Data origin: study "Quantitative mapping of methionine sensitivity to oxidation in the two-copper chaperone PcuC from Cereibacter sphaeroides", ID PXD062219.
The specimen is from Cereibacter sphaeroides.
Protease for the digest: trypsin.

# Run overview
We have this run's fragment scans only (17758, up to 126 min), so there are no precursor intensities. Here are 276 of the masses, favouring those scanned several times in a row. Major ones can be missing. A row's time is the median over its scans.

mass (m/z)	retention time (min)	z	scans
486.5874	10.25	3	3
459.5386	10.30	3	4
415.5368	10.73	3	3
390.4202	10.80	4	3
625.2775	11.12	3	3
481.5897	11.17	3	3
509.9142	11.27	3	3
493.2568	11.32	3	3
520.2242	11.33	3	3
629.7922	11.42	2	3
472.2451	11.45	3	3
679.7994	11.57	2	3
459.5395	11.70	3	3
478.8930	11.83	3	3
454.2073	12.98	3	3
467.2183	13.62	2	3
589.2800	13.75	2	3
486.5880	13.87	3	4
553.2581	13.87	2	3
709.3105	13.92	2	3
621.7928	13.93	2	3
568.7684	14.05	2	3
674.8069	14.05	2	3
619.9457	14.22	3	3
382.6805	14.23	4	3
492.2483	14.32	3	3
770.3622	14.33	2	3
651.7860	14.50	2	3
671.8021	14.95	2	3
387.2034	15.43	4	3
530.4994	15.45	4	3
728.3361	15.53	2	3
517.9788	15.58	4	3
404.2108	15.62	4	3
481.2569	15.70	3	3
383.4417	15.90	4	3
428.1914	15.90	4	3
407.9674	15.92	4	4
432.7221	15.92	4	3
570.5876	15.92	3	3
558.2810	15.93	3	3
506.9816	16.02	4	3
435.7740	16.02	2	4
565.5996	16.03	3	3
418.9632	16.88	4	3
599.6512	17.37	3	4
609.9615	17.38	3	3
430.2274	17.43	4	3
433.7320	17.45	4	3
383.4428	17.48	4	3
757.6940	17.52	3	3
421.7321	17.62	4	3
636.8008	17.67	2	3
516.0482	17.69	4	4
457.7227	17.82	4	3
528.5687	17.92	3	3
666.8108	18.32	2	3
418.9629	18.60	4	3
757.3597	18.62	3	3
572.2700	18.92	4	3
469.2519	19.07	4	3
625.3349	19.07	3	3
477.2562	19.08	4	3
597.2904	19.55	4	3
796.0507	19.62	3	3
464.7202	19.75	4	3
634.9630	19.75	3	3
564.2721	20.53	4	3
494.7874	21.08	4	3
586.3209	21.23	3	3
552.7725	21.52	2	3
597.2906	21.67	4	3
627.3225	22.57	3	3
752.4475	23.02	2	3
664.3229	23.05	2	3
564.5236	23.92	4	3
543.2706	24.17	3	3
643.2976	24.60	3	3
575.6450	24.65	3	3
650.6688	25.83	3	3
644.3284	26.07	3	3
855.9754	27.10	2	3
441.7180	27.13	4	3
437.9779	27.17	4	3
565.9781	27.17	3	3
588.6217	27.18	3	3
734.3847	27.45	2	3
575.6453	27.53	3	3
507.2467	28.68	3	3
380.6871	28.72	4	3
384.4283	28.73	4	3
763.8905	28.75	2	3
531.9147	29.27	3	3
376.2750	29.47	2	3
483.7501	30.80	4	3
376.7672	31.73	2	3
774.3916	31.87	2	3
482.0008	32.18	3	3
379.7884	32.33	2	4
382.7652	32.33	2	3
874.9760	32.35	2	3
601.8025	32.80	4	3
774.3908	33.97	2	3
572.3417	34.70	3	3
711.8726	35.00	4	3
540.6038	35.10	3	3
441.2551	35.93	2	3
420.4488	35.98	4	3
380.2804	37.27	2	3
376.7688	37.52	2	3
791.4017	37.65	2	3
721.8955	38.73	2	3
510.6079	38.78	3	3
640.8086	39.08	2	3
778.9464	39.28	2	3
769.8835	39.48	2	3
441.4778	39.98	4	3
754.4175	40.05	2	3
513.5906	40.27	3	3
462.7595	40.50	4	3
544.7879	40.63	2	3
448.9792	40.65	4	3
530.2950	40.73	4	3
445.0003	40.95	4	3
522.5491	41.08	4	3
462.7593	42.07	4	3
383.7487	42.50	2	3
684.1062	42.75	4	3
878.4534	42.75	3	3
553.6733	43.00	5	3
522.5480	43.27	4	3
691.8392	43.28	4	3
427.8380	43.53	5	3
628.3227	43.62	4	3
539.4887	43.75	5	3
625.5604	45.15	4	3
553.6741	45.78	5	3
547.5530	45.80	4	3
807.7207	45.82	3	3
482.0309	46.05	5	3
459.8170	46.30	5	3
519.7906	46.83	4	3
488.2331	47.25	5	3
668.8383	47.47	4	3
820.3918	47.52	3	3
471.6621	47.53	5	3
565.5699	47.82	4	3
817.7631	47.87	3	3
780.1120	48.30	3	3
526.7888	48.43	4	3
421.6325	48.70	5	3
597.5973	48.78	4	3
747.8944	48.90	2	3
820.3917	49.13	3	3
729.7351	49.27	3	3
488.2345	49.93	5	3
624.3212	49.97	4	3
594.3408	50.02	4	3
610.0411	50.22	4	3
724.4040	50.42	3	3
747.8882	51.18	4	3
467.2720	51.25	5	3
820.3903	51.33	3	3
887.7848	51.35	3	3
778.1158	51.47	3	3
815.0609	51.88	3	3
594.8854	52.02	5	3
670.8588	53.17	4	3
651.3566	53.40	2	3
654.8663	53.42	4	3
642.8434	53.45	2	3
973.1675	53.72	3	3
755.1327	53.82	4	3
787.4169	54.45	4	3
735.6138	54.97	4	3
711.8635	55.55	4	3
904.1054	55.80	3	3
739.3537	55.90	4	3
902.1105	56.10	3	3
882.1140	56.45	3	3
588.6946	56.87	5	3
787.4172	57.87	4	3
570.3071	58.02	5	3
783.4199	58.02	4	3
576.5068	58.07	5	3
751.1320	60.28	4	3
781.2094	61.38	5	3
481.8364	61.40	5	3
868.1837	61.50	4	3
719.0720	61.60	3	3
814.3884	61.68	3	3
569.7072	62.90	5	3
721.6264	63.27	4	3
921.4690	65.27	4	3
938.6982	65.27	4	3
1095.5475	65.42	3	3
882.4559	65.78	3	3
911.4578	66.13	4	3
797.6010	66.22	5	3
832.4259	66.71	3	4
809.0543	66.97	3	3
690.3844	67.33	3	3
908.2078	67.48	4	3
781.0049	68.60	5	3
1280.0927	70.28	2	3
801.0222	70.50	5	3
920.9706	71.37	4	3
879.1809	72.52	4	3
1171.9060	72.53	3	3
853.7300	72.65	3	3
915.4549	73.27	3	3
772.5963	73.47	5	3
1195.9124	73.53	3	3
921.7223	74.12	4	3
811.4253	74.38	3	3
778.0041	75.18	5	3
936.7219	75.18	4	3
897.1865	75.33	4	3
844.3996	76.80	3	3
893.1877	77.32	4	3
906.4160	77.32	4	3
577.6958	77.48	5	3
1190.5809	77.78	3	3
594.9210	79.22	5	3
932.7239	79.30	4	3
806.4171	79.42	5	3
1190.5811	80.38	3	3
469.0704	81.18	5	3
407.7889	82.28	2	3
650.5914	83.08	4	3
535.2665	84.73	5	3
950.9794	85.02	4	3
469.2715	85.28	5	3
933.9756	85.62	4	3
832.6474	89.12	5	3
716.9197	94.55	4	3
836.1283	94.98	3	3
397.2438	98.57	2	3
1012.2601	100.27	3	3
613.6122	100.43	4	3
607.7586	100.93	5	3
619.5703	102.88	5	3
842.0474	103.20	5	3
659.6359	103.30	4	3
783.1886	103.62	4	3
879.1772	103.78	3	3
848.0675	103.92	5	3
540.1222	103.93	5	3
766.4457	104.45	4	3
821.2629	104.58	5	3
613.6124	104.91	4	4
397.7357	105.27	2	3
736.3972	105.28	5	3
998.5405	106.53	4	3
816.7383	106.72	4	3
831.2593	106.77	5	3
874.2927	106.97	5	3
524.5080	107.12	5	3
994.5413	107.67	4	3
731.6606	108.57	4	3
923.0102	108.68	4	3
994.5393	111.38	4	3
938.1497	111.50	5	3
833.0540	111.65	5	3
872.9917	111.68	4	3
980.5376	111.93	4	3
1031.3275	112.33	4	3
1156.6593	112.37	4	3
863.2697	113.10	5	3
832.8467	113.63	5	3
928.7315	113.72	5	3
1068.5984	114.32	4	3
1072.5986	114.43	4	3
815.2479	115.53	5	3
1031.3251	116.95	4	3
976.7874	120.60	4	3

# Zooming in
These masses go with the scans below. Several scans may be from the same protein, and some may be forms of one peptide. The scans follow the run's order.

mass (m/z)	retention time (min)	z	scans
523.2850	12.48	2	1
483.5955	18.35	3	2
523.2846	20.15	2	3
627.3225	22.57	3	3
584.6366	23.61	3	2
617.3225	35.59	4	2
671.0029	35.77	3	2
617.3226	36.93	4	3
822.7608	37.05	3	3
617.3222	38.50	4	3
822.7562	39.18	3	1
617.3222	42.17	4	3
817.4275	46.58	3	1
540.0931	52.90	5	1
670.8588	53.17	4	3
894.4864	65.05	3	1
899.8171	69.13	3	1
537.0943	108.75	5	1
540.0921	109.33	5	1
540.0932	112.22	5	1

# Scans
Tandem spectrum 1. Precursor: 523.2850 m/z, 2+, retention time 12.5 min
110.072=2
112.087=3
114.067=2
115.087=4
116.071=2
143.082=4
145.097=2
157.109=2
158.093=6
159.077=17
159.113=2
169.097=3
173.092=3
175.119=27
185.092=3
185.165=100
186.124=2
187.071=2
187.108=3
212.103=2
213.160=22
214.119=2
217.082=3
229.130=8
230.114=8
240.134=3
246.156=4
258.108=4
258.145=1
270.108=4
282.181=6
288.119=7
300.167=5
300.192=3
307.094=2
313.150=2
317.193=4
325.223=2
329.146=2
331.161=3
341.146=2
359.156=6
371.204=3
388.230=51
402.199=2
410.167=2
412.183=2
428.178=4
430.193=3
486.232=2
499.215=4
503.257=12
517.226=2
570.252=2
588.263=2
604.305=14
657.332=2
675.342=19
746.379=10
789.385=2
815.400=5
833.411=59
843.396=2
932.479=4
Ions assigned:
175.119	y1
246.156	y2
317.193	y3
388.230	y4
503.257	y5
604.305	y6
675.342	y7
746.379	y8
833.411	y9
932.479	y10
213.160	b2
300.192	b3
157.109	y1-H2O
158.093	y1-NH3
229.130	y2-NH3
300.167	y3-NH3
371.204	y4-NH3
486.232	y5-NH3
657.332	y7-H2O
815.400	y9-H2O
282.181	b3-H2O
185.165	a2
115.087	int. AA-CO
143.082	int. AA
145.097	int. AT-CO
159.077	int. SA
159.113	int. VS-CO
169.097	int. VS-H2O
173.092	int. AT
187.071	int. DA
187.108	int. VS
212.103	int. SAA-H2O
214.119	int. AAA
217.082	int. TD
230.114	int. SAA
240.134	int. VSA-H2O
258.108	int. DAA
258.145	int. VSA
270.108	int. ATD-H2O
288.119	int. ATD
329.146	int. DAAA
331.161	int. SAAT
359.156	int. AATD
112.087	imm R-NH3
Best candidate: LVSAATDAAAR (99%)

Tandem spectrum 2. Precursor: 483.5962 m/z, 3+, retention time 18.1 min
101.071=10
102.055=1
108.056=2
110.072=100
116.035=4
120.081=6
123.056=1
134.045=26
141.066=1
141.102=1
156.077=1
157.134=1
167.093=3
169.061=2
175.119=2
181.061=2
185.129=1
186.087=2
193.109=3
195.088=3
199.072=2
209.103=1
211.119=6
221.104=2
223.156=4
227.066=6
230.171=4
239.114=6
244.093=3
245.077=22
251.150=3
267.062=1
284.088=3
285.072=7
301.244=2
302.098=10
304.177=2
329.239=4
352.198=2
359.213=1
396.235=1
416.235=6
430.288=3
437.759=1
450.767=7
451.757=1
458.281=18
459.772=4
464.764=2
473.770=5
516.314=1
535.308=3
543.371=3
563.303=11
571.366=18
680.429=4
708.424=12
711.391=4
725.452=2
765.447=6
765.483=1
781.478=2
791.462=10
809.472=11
Ions assigned:
134.045	y1
329.239	b1
458.281	b2
571.366	b3
708.424	b4
809.472	b5
473.770	b6++
116.035	y1-H2O
244.093	y2-H2O
245.077	y2-NH3
302.098	y3-NH3
791.462	b5-H2O
396.235	b5-H2O++
464.764	b6-H2O++
301.244	a1
430.288	a2
543.371	a3
680.429	a4
781.478	a5
157.134	int. LA-CO
185.129	int. LA
186.087	int. GQ
211.119	int. HT-CO
221.104	int. HT-H2O
223.156	int. LH-CO
239.114	int. HT
251.150	int. LH
352.198	int. LHT
101.071	imm Q
102.055	imm E
110.072	imm H
230.171	tag ion
Best candidate: (+229.16)-VELHTHLAGQD (99%)

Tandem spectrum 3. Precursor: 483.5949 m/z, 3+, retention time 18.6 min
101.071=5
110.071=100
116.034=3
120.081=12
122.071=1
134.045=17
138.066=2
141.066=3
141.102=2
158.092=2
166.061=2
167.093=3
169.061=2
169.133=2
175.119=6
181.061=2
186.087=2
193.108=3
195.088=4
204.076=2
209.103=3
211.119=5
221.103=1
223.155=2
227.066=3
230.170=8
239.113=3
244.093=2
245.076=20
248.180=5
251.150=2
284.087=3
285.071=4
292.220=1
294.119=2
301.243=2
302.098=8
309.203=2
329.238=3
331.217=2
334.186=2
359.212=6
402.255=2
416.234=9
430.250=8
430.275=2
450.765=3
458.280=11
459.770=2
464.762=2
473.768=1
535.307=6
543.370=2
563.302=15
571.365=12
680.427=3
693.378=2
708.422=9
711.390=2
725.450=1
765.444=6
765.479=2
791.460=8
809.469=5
The same precursor as scan 2. Shared peaks include that scan's b1, b2, b3, b4, b5, b6++ and y1.
Ions assigned:
134.045	y1
329.238	b1
458.280	b2
571.365	b3
708.422	b4
809.469	b5
473.768	b6++
116.034	y1-H2O
244.093	y2-H2O
245.076	y2-NH3
302.098	y3-NH3
791.460	b5-H2O
464.762	b6-H2O++
301.243	a1
543.370	a3
680.427	a4
158.092	int. GQ-CO
186.087	int. GQ
211.119	int. HT-CO
221.103	int. HT-H2O
223.155	int. LH-CO
239.113	int. HT
251.150	int. LH
101.071	imm Q
110.071	imm H
230.170	tag ion
Best candidate: (+229.16)-VELHTHLAGQD (99%)

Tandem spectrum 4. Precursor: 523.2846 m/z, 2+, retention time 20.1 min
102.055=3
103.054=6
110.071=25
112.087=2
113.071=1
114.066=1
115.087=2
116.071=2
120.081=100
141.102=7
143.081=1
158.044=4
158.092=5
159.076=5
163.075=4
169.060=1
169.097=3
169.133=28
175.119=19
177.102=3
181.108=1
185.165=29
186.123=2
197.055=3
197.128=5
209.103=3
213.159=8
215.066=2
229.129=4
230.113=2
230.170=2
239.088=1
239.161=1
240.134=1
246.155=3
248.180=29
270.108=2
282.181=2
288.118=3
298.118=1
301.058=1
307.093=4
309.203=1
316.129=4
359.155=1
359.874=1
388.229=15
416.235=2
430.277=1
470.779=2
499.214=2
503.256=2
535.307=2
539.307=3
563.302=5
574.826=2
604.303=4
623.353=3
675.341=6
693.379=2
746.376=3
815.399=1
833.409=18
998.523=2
Same precursor as scan 1, but 8 min later. Shared peaks include scan 1's y1, y2, y4, y5, y6, y7, y8 and y9.
Ions assigned:
175.119	y1
246.155	y2
388.229	y4
503.256	y5
604.303	y6
675.341	y7
746.376	y8
833.409	y9
213.159	b2
158.092	y1-NH3
229.129	y2-NH3
815.399	y9-H2O
282.181	b3-H2O
185.165	a2
230.113	int. SAA
270.108	int. ATD-H2O
288.118	int. ATD
359.155	int. AATD
112.087	imm R-NH3
Best candidate: LVSAATDAAAR (99%)

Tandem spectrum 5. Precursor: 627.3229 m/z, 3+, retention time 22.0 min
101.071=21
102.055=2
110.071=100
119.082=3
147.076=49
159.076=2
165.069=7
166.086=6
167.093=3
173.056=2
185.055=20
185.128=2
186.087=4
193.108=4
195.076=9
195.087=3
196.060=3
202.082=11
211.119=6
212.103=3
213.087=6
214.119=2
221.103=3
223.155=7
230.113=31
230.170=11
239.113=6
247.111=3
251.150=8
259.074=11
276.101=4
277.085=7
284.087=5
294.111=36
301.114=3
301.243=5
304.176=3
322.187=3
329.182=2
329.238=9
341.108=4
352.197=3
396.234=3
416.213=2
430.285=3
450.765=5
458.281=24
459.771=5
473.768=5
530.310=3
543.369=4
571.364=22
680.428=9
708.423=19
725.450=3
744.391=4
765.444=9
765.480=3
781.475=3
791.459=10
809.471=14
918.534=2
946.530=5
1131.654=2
Compared with scan 2, the neutral mass is about 431.18 Da heavier. Recurring here: that scan's b1, b2, b3, b4, b5 and b6++.
Ions assigned:
147.076	y1
294.111	y2
329.238	b1
458.281	b2
571.364	b3
708.423	b4
809.471	b5
946.530	b6
473.768	b6++
530.310	b7++
744.391	b12++
230.113	y2-CH4SO
276.101	y2-H2O
277.085	y2-NH3
329.182	y3-CH4SO
791.459	b5-H2O
396.234	b5-H2O++
301.243	a1
430.285	a2
543.369	a3
680.428	a4
781.475	a5
918.534	a6
173.056	int. DG
185.128	int. LA
186.087	int. GQ
211.119	int. HT-CO
221.103	int. HT-H2O
223.155	int. LH-CO
239.113	int. HT
247.111	int. VM(+15.99)
251.150	int. LH
301.114	int. GQD
322.187	int. HLA
352.197	int. LHT
101.071	imm Q
102.055	imm E
110.071	imm H
230.170	tag ion
Best candidate: (+229.16)-VELHTHLAGQDGVM(+15.99)Q (99%)

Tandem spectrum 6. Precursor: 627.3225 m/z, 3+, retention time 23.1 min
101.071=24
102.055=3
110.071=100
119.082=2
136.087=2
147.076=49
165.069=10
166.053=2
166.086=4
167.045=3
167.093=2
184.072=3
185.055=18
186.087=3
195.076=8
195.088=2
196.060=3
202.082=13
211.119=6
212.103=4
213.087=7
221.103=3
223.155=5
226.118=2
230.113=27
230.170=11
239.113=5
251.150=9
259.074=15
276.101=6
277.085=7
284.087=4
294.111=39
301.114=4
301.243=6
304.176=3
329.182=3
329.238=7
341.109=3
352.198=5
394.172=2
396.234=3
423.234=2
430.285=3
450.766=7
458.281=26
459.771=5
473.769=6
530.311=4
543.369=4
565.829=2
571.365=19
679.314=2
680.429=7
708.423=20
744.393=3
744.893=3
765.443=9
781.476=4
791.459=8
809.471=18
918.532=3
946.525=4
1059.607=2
Same precursor as scan 5. Shared peaks include scan 5's b4, b5, b6, b6++, b7++, b12++, y1 and y2.
Ions assigned:
147.076	y1
294.111	y2
329.238	b1
458.281	b2
571.365	b3
708.423	b4
809.471	b5
946.525	b6
473.769	b6++
1059.607	b7
530.311	b7++
565.829	b8++
744.393	b12++
230.113	y2-CH4SO
276.101	y2-H2O
277.085	y2-NH3
329.182	y3-CH4SO
791.459	b5-H2O
396.234	b5-H2O++
301.243	a1
430.285	a2
543.369	a3
680.429	a4
781.476	a5
918.532	a6
186.087	int. GQ
211.119	int. HT-CO
221.103	int. HT-H2O
223.155	int. LH-CO
239.113	int. HT
251.150	int. LH
301.114	int. GQD
352.198	int. LHT
423.234	int. THLA
101.071	imm Q
102.055	imm E
110.071	imm H
230.170	tag ion
744.893	b12++ iso1
Best candidate: (+229.16)-VELHTHLAGQDGVM(+15.99)Q (99%)

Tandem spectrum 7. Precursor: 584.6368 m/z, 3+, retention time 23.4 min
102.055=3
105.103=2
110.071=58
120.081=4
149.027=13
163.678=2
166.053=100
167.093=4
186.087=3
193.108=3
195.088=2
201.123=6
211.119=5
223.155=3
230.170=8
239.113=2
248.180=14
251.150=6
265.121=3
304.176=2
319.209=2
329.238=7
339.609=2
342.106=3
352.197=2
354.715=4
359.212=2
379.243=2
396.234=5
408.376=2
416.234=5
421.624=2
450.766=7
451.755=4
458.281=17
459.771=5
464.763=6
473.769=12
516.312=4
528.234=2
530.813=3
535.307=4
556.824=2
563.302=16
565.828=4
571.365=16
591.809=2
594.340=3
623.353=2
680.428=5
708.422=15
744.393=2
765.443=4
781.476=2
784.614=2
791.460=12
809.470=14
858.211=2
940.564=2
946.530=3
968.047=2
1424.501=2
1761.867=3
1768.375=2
Compared with scan 6, this peptide measures about 128.06 Da lighter. Recurring here: that scan's b2, b3, b4, b5, b6, b6++, b8++ and b12++. Moved by the same mass: scan 6's y2 to 166.053 (y1 here).
Ions assigned:
166.053	y1
265.121	y2
329.238	b1
458.281	b2
571.365	b3
708.422	b4
354.715	b4++
809.470	b5
946.530	b6
473.769	b6++
565.828	b8++
594.340	b9++
744.393	b12++
201.123	y2-CH4SO
791.460	b5-H2O
396.234	b5-H2O++
464.763	b6-H2O++
556.824	b8-H2O++
680.428	a4
781.476	a5
563.302	prec-CH4SO+++
186.087	int. GQ
211.119	int. HT-CO
223.155	int. LH-CO
239.113	int. HT
251.150	int. LH
352.197	int. LHT
102.055	imm E
110.071	imm H
230.170	tag ion
Best candidate: (+229.16)-VELHTHLAGQDGVM(+15.99) (99%)

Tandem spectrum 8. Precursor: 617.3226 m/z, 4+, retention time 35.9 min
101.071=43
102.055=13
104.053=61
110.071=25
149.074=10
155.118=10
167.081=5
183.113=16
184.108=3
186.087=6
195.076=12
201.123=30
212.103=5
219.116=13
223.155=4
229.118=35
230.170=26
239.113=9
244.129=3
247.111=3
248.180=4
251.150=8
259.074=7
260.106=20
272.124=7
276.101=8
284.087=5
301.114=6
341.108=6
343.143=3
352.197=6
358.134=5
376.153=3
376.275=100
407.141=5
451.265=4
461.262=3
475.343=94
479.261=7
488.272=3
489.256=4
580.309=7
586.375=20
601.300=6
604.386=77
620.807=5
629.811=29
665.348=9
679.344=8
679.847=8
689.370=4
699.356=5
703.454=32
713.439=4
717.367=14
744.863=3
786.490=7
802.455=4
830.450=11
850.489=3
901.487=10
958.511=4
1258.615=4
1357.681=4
Ions assigned:
376.275	y1
475.343	y2
604.386	y3
703.454	y4
850.489	y5
229.118	b2
479.261	b4
580.309	b5
717.367	b6
830.450	b7
901.487	b8
958.511	b9
601.300	b11++
1258.615	b12
629.811	b12++
1357.681	b13
679.344	b13++
744.863	b14++
586.375	y3-H2O
786.490	y5-CH4SO
699.356	b6-H2O
620.807	b12-H2O++
201.123	a2
451.265	a4
689.370	a6
802.455	a7
186.087	int. GQ
219.116	int. M(+15.99)V-CO
223.155	int. LH-CO
239.113	int. HT
247.111	int. M(+15.99)V
251.150	int. LH
260.106	int. MQ
272.124	int. DGV
276.101	int. QM(+15.99)
301.114	int. GQD
352.197	int. LHT
358.134	int. GQDG
376.153	int. M(+15.99)VE
407.141	int. MQM(+15.99)
489.256	int. LHTH
101.071	imm Q
102.055	imm E
104.053	imm M
110.071	imm H
230.170	tag ion
679.847	b13++ iso1
Best candidate: VELHTHLAGQDGVMQM(+15.99)VEVK(+229.16) (95%)

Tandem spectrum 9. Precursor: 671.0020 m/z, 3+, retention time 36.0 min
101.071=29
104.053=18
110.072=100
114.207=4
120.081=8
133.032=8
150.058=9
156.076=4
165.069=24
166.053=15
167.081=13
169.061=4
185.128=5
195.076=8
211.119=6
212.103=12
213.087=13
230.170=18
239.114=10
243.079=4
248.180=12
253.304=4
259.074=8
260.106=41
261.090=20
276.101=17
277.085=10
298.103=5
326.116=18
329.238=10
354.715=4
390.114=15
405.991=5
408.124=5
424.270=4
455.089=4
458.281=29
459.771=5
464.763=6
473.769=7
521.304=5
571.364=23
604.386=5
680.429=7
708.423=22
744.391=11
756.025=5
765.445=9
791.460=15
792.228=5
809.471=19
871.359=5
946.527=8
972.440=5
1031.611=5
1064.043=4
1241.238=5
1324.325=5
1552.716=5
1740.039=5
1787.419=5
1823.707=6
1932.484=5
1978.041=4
Relative to scan 5, the neutral mass is about 131.04 Da heavier. Recurring here: scan 5's b1, b2, b3, b4, b5, b6, b6++ and b12++.
Ions assigned:
166.053	y1
329.238	b1
458.281	b2
571.364	b3
708.423	b4
354.715	b4++
809.471	b5
946.527	b6
473.769	b6++
744.391	b12++
276.101	y2-H2O
277.085	y2-NH3
408.124	y3-NH3
791.460	b5-H2O
464.763	b6-H2O++
521.304	b7-H2O++
680.429	a4
185.128	int. LA
211.119	int. HT-CO
239.114	int. HT
260.106	int. MQ
101.071	imm Q
104.053	imm M
110.072	imm H
230.170	tag ion
Best candidate: (+229.16)-VELHTHLAGQDGVMQM(+15.99) (65%); alternatively (+229.16)-VELHTHLAGQDGVM(+15.99)QM (30%)
Same sequence; the site is what is uncertain.

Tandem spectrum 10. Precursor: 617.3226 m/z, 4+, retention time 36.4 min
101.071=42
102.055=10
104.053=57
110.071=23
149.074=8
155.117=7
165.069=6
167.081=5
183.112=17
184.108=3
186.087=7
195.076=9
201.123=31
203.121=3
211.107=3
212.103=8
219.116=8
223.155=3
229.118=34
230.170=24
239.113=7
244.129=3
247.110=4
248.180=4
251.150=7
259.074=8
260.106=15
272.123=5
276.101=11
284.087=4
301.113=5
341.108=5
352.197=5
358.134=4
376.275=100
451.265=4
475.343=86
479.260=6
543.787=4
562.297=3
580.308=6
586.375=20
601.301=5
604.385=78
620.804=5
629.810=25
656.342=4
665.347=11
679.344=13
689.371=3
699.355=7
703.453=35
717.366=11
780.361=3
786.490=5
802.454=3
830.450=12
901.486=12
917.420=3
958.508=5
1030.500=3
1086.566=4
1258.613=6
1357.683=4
Same precursor as scan 8. A modification may sit on another residue here, which would move the fragments between the two sites. Recurring here: scan 8's b12, b12++, b13, b13++, y1, y2, y3 and y4.
Ions assigned:
376.275	y1
475.343	y2
604.385	y3
703.453	y4
229.118	b2
479.260	b4
580.308	b5
717.366	b6
830.450	b7
901.486	b8
958.508	b9
1086.566	b10
543.787	b10++
601.301	b11++
1258.613	b12
629.810	b12++
1357.683	b13
679.344	b13++
586.375	y3-H2O
211.107	b2-H2O
562.297	b5-H2O
699.355	b6-H2O
620.804	b12-H2O++
201.123	a2
451.265	a4
689.371	a6
802.454	a7
186.087	int. GQ
219.116	int. VM(+15.99)-CO
223.155	int. LH-CO
239.113	int. HT
247.110	int. VM(+15.99)
251.150	int. LH
260.106	int. QM
272.123	int. DGV
276.101	int. M(+15.99)Q
301.113	int. GQD
352.197	int. LHT
358.134	int. GQDG
101.071	imm Q
102.055	imm E
104.053	imm M
110.071	imm H
230.170	tag ion
Best candidate: VELHTHLAGQDGVM(+15.99)QMVEVK(+229.16) (70%); alternatively VELHTHLAGQDGVMQM(+15.99)VEVK(+229.16) (25%)
Same sequence; the site is what is uncertain.

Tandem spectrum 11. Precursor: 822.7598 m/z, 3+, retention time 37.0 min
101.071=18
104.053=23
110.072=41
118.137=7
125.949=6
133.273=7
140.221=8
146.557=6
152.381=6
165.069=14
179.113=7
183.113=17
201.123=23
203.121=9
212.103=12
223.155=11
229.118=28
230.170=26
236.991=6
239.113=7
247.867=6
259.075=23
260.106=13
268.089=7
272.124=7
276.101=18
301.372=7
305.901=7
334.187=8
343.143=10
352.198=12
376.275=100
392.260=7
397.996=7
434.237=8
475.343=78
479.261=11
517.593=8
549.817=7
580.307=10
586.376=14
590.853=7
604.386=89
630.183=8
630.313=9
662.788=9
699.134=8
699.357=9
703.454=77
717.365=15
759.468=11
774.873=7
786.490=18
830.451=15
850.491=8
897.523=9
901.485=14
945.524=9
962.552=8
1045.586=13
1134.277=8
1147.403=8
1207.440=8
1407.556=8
The same neutral mass as scan 8, at another charge. A modification may sit on another residue here, which would move the fragments between the two sites. The peaks in common include that scan's b5, b6, b7, b8, y1, y2, y3 and y4.
Ions assigned:
376.275	y1
475.343	y2
604.386	y3
703.454	y4
962.552	y6
229.118	b2
479.261	b4
580.307	b5
717.365	b6
830.451	b7
901.485	b8
586.376	y3-H2O
945.524	y6-NH3
1045.586	y7-CH4SO
699.357	b6-H2O
201.123	a2
239.113	int. HT
260.106	int. QM
272.124	int. DGV
276.101	int. M(+15.99)Q
334.187	int. LHT-H2O
352.198	int. LHT
101.071	imm Q
104.053	imm M
110.072	imm H
230.170	tag ion
Best candidate: VELHTHLAGQDGVM(+15.99)QMVEVK(+229.16) (90%); alternatively VELHTHLAGQDGVMQM(+15.99)VEVK(+229.16) (5%)
Same sequence; the site is what is uncertain.

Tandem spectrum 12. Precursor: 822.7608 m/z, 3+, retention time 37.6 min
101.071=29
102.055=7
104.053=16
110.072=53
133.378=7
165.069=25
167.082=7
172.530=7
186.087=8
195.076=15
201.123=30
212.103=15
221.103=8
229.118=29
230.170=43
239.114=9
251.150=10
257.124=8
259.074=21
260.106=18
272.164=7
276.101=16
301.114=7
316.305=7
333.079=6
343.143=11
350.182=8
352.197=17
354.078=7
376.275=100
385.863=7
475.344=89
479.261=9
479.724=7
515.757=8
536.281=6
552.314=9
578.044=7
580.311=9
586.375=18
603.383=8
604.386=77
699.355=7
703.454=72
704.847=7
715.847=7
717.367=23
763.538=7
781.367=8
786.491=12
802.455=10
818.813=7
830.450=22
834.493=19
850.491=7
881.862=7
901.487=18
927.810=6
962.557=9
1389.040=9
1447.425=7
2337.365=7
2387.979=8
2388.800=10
Same neutral mass as scan 8, at another charge, but 2 min later. A modification may sit on another residue here, which would move the fragments between the two sites. The peaks in common include that scan's b5, b6, b7, b8, y1, y2, y3 and y4.
Ions assigned:
376.275	y1
475.344	y2
604.386	y3
703.454	y4
834.493	y5
962.557	y6
229.118	b2
479.261	b4
580.311	b5
717.367	b6
830.450	b7
901.487	b8
586.375	y3-H2O
699.355	b6-H2O
350.182	b6-H2O++
201.123	a2
552.314	a5
802.455	a7
186.087	int. GQ
221.103	int. HT-H2O
239.114	int. HT
251.150	int. LH
257.124	int. AGQ
260.106	int. QM
276.101	int. M(+15.99)Q
301.114	int. GQD
352.197	int. LHT
101.071	imm Q
102.055	imm E
104.053	imm M
110.072	imm H
230.170	tag ion
Best candidate: VELHTHLAGQDGVM(+15.99)QMVEVK(+229.16) (98%)

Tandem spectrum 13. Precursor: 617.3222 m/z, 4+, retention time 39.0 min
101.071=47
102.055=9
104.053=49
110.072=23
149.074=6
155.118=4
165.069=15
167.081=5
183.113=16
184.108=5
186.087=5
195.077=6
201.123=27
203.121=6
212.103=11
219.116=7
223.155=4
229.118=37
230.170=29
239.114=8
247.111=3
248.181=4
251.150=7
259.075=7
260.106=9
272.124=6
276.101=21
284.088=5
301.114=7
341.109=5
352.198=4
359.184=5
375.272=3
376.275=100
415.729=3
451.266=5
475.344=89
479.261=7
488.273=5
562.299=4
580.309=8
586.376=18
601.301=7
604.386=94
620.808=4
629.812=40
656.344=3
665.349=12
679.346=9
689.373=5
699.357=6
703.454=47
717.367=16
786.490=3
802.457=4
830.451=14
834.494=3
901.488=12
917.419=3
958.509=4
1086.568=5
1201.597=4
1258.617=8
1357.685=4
The same neutral mass as scan 12, in a different charge state. Shared peaks include scan 12's b6, b7, b8, y1, y2, y3, y4 and y5.
Ions assigned:
376.275	y1
475.344	y2
604.386	y3
703.454	y4
834.494	y5
229.118	b2
479.261	b4
580.309	b5
717.367	b6
359.184	b6++
830.451	b7
415.729	b7++
901.488	b8
958.509	b9
1086.568	b10
1201.597	b11
601.301	b11++
1258.617	b12
629.812	b12++
1357.685	b13
679.346	b13++
586.376	y3-H2O
562.299	b5-H2O
699.357	b6-H2O
620.808	b12-H2O++
201.123	a2
451.266	a4
689.373	a6
802.457	a7
186.087	int. GQ
219.116	int. VM(+15.99)-CO
223.155	int. LH-CO
239.114	int. HT
247.111	int. VM(+15.99)
251.150	int. LH
260.106	int. QM
272.124	int. DGV
276.101	int. M(+15.99)Q
301.114	int. GQD
352.198	int. LHT
101.071	imm Q
102.055	imm E
104.053	imm M
110.072	imm H
230.170	tag ion
Best candidate: VELHTHLAGQDGVM(+15.99)QMVEVK(+229.16) (95%)

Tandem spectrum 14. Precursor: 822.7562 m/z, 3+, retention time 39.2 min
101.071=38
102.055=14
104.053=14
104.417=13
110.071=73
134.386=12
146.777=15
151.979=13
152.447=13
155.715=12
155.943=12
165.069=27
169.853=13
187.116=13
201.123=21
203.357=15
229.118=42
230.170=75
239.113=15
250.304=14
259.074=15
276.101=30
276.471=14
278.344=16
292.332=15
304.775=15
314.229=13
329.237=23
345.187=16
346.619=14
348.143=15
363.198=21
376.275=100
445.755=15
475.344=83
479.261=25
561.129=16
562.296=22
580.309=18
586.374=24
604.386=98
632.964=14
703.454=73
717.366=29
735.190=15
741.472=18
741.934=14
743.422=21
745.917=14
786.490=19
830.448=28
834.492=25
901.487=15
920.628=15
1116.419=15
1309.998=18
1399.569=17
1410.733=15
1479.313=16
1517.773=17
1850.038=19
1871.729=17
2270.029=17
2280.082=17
The same precursor as scan 11, but 2 min later. Shared peaks include that scan's b5, b6, b7, b8, y1, y2, y3 and y4.
Ions assigned:
376.275	y1
475.344	y2
604.386	y3
703.454	y4
834.492	y5
229.118	b2
479.261	b4
580.309	b5
717.366	b6
830.448	b7
901.487	b8
586.374	y3-H2O
562.296	b5-H2O
201.123	a2
239.113	int. HT
276.101	int. M(+15.99)Q
101.071	imm Q
102.055	imm E
104.053	imm M
110.071	imm H
230.170	tag ion
Best candidate: VELHTHLAGQDGVM(+15.99)QMVEVK(+229.16) (90%)

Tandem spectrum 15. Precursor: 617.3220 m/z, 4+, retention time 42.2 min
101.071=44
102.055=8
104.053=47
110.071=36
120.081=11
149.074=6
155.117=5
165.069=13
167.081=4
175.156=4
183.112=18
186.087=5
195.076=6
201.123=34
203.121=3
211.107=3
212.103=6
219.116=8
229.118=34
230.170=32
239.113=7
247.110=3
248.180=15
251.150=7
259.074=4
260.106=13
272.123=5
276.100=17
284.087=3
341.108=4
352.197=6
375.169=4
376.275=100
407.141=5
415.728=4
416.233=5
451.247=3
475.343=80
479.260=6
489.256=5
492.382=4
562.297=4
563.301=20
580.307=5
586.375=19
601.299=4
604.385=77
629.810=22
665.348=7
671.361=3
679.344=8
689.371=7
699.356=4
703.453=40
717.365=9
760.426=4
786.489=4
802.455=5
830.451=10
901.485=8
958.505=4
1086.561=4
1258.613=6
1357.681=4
Same precursor as scan 13, but 3 min later. Shared peaks include that scan's b12, b12++, b13, b13++, y1, y2, y3 and y4.
Ions assigned:
376.275	y1
475.343	y2
604.385	y3
703.453	y4
229.118	b2
479.260	b4
580.307	b5
717.365	b6
830.451	b7
415.728	b7++
901.485	b8
451.247	b8++
958.505	b9
1086.561	b10
601.299	b11++
1258.613	b12
629.810	b12++
1357.681	b13
679.344	b13++
586.375	y3-H2O
211.107	b2-H2O
562.297	b5-H2O
699.356	b6-H2O
201.123	a2
689.371	a6
802.455	a7
186.087	int. GQ
219.116	int. VM(+15.99)-CO
239.113	int. HT
247.110	int. VM(+15.99)
251.150	int. LH
260.106	int. QM
272.123	int. DGV
276.100	int. M(+15.99)Q
352.197	int. LHT
375.169	int. VM(+15.99)Q
407.141	int. M(+15.99)QM
489.256	int. LHTH
101.071	imm Q
102.055	imm E
104.053	imm M
110.071	imm H
230.170	tag ion
Best candidate: VELHTHLAGQDGVM(+15.99)QMVEVK(+229.16) (75%); alternatively VELHTHLAGQDGVMQM(+15.99)VEVK(+229.16) (25%)
Same sequence; the site is what is uncertain.

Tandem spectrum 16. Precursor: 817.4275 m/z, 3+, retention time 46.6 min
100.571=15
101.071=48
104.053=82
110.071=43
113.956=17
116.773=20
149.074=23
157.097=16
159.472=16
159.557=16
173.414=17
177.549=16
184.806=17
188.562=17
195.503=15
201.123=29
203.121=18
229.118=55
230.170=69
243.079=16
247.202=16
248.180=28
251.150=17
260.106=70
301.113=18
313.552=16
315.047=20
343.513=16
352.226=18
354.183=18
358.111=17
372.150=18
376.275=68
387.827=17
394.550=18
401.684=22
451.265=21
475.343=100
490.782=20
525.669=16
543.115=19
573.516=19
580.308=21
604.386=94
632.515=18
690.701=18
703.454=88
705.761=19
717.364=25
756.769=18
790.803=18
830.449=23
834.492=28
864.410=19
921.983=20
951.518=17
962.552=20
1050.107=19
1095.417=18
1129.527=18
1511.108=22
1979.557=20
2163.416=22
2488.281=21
Compared with scan 14, this peptide measures about 15.99 Da lighter. Recurring here: that scan's b5, b6, b7, y1, y2, y3, y4 and y5.
Ions assigned:
376.275	y1
475.343	y2
604.386	y3
703.454	y4
834.492	y5
962.552	y6
229.118	b2
580.308	b5
717.364	b6
830.449	b7
201.123	a2
301.113	int. GQD
372.150	int. AGQD
101.071	imm Q
104.053	imm M
110.071	imm H
230.170	tag ion
Best candidate: VELHTHLAGQDGVMQMVEVK(+229.16) (99%)

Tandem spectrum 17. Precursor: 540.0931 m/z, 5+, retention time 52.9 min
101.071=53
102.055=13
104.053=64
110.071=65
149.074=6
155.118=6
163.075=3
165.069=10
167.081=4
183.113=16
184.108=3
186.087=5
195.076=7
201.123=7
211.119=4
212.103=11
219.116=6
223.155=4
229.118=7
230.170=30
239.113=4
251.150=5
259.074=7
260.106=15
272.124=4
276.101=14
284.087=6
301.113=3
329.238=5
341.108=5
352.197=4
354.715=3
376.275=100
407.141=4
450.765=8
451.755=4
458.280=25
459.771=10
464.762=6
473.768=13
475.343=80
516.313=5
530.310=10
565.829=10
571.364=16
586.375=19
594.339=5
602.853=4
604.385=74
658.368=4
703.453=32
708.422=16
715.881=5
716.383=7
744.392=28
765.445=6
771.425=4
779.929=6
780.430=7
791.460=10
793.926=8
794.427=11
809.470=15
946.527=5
Ions assigned:
376.275	y1
475.343	y2
604.385	y3
703.453	y4
329.238	b1
458.280	b2
571.364	b3
708.422	b4
354.715	b4++
809.470	b5
946.527	b6
473.768	b6++
530.310	b7++
565.829	b8++
594.339	b9++
658.368	b10++
715.881	b11++
744.392	b12++
793.926	b13++
586.375	y3-H2O
791.460	b5-H2O
464.762	b6-H2O++
186.087	int. GQ
201.123	int. VE-CO
211.119	int. HT-CO
223.155	int. LH-CO
229.118	int. VE
239.113	int. HT
251.150	int. LH
260.106	int. QM
272.124	int. DGV
276.101	int. M(+15.99)Q
301.113	int. GQD
352.197	int. LHT
407.141	int. M(+15.99)QM
101.071	imm Q
102.055	imm E
104.053	imm M
110.071	imm H
230.170	tag ion
716.383	b11++ iso1
794.427	b13++ iso1
Best candidate: (+229.16)-VELHTHLAGQDGVM(+15.99)QMVEVK(+229.16) as its M+1 isotope (70%); alternatively (+229.16)-VELHTHLAGQDGVMQM(+15.99)VEVK(+229.16) as its M+1 isotope (25%)
Same sequence; the site is what is uncertain.

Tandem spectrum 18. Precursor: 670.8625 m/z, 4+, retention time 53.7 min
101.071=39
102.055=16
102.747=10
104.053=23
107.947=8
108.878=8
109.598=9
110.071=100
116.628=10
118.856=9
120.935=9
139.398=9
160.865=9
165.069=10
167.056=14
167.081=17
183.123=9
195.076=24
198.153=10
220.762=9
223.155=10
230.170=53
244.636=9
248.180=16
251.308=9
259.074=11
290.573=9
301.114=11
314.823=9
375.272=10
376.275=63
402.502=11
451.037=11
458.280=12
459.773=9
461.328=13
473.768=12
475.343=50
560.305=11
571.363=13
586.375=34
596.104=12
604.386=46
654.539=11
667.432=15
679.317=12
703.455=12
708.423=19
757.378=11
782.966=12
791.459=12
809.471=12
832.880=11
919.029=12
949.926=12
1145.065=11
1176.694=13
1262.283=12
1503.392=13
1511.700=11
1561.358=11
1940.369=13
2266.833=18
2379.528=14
Ions assigned:
376.275	y1
475.343	y2
604.386	y3
703.455	y4
458.280	b2
571.363	b3
708.423	b4
809.471	b5
473.768	b6++
586.375	y3-H2O
791.459	b5-H2O
301.114	int. GQD
101.071	imm Q
102.055	imm E
104.053	imm M
110.071	imm H
230.170	tag ion
Best candidate: (+229.16)-VELHTHLAGQDGVMQMVEVK(+229.16) as its M+1 isotope (70%); alternatively (+229.16)-VELHTHLAGQ(+0.98)DGVMQMVEVK(+229.16) (10%); alternatively (+229.16)-VELHTHLAGQDGVMQ(+0.98)MVEVK(+229.16) (5%)
A deamidated peptide is hard to tell from a heavier isotope of the unmodified one.

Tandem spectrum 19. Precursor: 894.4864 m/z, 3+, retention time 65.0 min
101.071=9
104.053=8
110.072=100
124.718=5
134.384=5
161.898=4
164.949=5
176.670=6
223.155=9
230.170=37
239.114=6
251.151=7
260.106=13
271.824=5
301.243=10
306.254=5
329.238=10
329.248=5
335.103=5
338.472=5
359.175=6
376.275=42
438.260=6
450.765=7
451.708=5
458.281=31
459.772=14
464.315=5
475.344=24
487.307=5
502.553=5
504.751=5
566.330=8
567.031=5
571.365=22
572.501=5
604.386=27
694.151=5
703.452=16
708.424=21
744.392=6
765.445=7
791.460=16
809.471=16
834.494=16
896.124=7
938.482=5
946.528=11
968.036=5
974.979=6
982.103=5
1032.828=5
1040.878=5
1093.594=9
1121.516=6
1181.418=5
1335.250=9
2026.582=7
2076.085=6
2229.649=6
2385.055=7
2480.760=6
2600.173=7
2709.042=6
Ions assigned:
376.275	y1
475.344	y2
604.386	y3
703.452	y4
834.494	y5
1093.594	y7
329.238	b1
458.281	b2
571.365	b3
708.424	b4
809.471	b5
946.528	b6
744.392	b12++
791.460	b5-H2O
301.243	a1
223.155	int. LH-CO
239.114	int. HT
251.151	int. LH
260.106	int. MQ
359.175	int. VMQ
101.071	imm Q
104.053	imm M
110.072	imm H
230.170	tag ion
Best candidate: (+229.16)-VELHTHLAGQDGVMQMVEVK(+229.16) as its M+2 isotope (99%)

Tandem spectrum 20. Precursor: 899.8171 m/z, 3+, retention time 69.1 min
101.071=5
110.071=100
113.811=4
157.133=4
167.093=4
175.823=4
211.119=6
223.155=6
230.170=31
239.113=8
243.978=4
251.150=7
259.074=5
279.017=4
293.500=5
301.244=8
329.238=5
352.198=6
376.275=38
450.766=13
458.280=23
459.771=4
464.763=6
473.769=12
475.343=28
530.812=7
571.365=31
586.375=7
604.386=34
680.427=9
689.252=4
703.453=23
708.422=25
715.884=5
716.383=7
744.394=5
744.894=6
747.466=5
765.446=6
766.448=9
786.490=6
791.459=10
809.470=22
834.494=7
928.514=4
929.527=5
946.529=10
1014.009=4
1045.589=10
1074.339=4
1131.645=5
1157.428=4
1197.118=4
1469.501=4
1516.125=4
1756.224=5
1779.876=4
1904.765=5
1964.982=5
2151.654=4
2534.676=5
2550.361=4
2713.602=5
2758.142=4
Ions assigned:
376.275	y1
475.343	y2
604.386	y3
703.453	y4
834.494	y5
329.238	b1
458.280	b2
571.365	b3
708.422	b4
809.470	b5
946.529	b6
473.769	b6++
715.884	b11++
744.394	b12++
586.375	y3-H2O
1045.589	y7-CH4SO
791.459	b5-H2O
928.514	b6-H2O
464.763	b6-H2O++
301.244	a1
680.427	a4
211.119	int. HT-CO
223.155	int. LH-CO
239.113	int. HT
251.150	int. LH
352.198	int. LHT
101.071	imm Q
110.071	imm H
230.170	tag ion
716.383	b11++ iso1
744.894	b12++ iso1
Best candidate: (+229.16)-VELHTHLAGQDGVM(+15.99)QMVEVK(+229.16) as its M+2 isotope (98%)

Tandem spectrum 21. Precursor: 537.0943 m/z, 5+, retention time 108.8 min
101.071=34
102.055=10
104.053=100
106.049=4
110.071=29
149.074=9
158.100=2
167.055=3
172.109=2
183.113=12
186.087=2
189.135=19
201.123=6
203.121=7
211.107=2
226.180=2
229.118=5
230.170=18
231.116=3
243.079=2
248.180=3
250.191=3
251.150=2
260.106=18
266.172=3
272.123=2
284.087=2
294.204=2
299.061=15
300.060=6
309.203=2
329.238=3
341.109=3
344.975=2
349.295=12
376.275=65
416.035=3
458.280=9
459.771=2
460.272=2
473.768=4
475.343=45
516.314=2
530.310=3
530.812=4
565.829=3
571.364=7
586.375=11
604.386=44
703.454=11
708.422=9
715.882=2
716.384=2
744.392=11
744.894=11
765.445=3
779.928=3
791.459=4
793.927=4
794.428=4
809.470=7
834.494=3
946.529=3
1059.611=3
Ions assigned:
376.275	y1
475.343	y2
604.386	y3
703.454	y4
834.494	y5
329.238	b1
458.280	b2
571.364	b3
708.422	b4
809.470	b5
946.529	b6
473.768	b6++
1059.611	b7
530.310	b7++
565.829	b8++
715.882	b11++
744.392	b12++
793.927	b13++
586.375	y3-H2O
791.459	b5-H2O
186.087	int. GQ
201.123	int. VE-CO
203.121	int. VM-CO
211.107	int. VE-H2O
229.118	int. VE
231.116	int. VM
251.150	int. LH
260.106	int. MQ
272.123	int. DGV
101.071	imm Q
102.055	imm E
104.053	imm M
110.071	imm H
230.170	tag ion
530.812	b7++ iso1
716.384	b11++ iso1
744.894	b12++ iso1
794.428	b13++ iso1
Best candidate: (+229.16)-VELHTHLAGQDGVMQMVEVK(+229.16) as its M+2 isotope (99%)

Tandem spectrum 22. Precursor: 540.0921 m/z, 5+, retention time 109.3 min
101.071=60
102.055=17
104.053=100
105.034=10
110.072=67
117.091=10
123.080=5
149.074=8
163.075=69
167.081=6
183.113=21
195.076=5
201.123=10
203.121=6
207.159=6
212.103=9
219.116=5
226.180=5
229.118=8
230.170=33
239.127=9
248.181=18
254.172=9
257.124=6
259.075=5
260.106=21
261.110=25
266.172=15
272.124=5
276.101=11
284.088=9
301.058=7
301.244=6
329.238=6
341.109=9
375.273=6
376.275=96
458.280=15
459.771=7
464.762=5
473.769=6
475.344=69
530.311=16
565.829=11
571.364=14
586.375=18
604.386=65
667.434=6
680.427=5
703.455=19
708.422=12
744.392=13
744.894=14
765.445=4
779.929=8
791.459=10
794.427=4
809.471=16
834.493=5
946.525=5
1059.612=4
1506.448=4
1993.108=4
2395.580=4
Ions assigned:
376.275	y1
475.344	y2
604.386	y3
703.455	y4
834.493	y5
329.238	b1
458.280	b2
571.364	b3
708.422	b4
809.471	b5
946.525	b6
473.769	b6++
1059.612	b7
530.311	b7++
565.829	b8++
744.392	b12++
586.375	y3-H2O
791.459	b5-H2O
464.762	b6-H2O++
301.244	a1
680.427	a4
201.123	int. VE-CO
229.118	int. VE
257.124	int. AGQ
260.106	int. QM
272.124	int. DGV
276.101	int. M(+15.99)Q
101.071	imm Q
102.055	imm E
104.053	imm M
110.072	imm H
230.170	tag ion
744.894	b12++ iso1
Best candidate: (+229.16)-VELHTHLAGQDGVM(+15.99)QMVEVK(+229.16) as its M+1 isotope (95%)

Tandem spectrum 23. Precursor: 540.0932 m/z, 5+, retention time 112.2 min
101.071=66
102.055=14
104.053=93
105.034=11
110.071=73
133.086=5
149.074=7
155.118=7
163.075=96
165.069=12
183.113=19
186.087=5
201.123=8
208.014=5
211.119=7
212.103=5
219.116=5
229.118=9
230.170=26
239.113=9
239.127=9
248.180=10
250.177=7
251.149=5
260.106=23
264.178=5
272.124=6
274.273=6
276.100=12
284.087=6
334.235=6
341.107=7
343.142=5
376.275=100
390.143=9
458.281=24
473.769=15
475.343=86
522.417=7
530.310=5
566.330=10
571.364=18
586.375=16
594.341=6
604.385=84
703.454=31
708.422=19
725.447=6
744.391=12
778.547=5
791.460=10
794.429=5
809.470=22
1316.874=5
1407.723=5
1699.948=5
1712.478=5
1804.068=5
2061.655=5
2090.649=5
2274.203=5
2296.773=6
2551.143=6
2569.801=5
Ions assigned:
376.275	y1
475.343	y2
604.385	y3
703.454	y4
458.281	b2
571.364	b3
708.422	b4
809.470	b5
473.769	b6++
530.310	b7++
594.341	b9++
744.391	b12++
586.375	y3-H2O
791.460	b5-H2O
186.087	int. GQ
201.123	int. VE-CO
211.119	int. HT-CO
229.118	int. VE
239.113	int. HT
251.149	int. LH
260.106	int. QM
272.124	int. DGV
276.100	int. M(+15.99)Q
101.071	imm Q
102.055	imm E
104.053	imm M
110.071	imm H
230.170	tag ion
Best candidate: (+229.16)-VELHTHLAGQDGVM(+15.99)QMVEVK(+229.16) as its M+1 isotope (60%); alternatively (+229.16)-VELHTHLAGQDGVMQM(+15.99)VEVK(+229.16) as its M+1 isotope (40%)
Same sequence; the site is what is uncertain.

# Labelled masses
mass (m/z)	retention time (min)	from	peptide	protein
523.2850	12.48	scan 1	LVSAATDAAAR	Copper chaperone PCu(A)C (Q3J4W6)
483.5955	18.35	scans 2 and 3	(+229.16)-VELHTHLAGQD	Copper chaperone PCu(A)C (Q3J4W6)
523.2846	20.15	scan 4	LVSAATDAAAR	Copper chaperone PCu(A)C (Q3J4W6)
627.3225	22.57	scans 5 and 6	(+229.16)-VELHTHLAGQDGVM(+15.99)Q	Copper chaperone PCu(A)C (Q3J4W6)
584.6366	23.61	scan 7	(+229.16)-VELHTHLAGQDGVM(+15.99)	Copper chaperone PCu(A)C (Q3J4W6)
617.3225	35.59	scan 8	VELHTHLAGQDGVMQM(+15.99)VEVK(+229.16)	Copper chaperone PCu(A)C (Q3J4W6)
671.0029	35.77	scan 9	(+229.16)-VELHTHLAGQDGVMQM(+15.99) (site uncertain)	Copper chaperone PCu(A)C (Q3J4W6)
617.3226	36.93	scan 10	VELHTHLAGQDGVM(+15.99)QMVEVK(+229.16) (site uncertain)	Copper chaperone PCu(A)C (Q3J4W6)
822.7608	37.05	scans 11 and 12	VELHTHLAGQDGVM(+15.99)QMVEVK(+229.16)	Copper chaperone PCu(A)C (Q3J4W6)
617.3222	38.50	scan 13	VELHTHLAGQDGVM(+15.99)QMVEVK(+229.16)	Copper chaperone PCu(A)C (Q3J4W6)
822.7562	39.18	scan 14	VELHTHLAGQDGVM(+15.99)QMVEVK(+229.16)	Copper chaperone PCu(A)C (Q3J4W6)
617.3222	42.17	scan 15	VELHTHLAGQDGVM(+15.99)QMVEVK(+229.16) (site uncertain)	Copper chaperone PCu(A)C (Q3J4W6)
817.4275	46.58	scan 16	VELHTHLAGQDGVMQMVEVK(+229.16)	Copper chaperone PCu(A)C (Q3J4W6)
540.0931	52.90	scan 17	(+229.16)-VELHTHLAGQDGVM(+15.99)QMVEVK(+229.16) as its M+1 isotope (site uncertain)	Copper chaperone PCu(A)C (Q3J4W6)
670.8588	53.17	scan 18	(+229.16)-VELHTHLAGQDGVMQMVEVK(+229.16) as its M+1 isotope (uncertain)	Copper chaperone PCu(A)C (Q3J4W6)
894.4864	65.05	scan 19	(+229.16)-VELHTHLAGQDGVMQMVEVK(+229.16) as its M+2 isotope	Copper chaperone PCu(A)C (Q3J4W6)
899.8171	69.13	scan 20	(+229.16)-VELHTHLAGQDGVM(+15.99)QMVEVK(+229.16) as its M+2 isotope	Copper chaperone PCu(A)C (Q3J4W6)
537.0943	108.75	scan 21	(+229.16)-VELHTHLAGQDGVMQMVEVK(+229.16) as its M+2 isotope	Copper chaperone PCu(A)C (Q3J4W6)
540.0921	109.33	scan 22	(+229.16)-VELHTHLAGQDGVM(+15.99)QMVEVK(+229.16) as its M+1 isotope	Copper chaperone PCu(A)C (Q3J4W6)
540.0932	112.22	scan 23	(+229.16)-VELHTHLAGQDGVM(+15.99)QMVEVK(+229.16) as its M+1 isotope (site uncertain)	Copper chaperone PCu(A)C (Q3J4W6)

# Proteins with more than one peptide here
- Scans 1, 2, 3, 4, 5, 6, 7, 8, 9, 10, 11, 12, 13, 14, 15, 16, 17, 18, 19, 20, 21, 22 and 23: 6 peptides of Copper chaperone PCu(A)C (RSP_2017, Q3J4W6). These scans cover residues 58-88 of its 160 residues.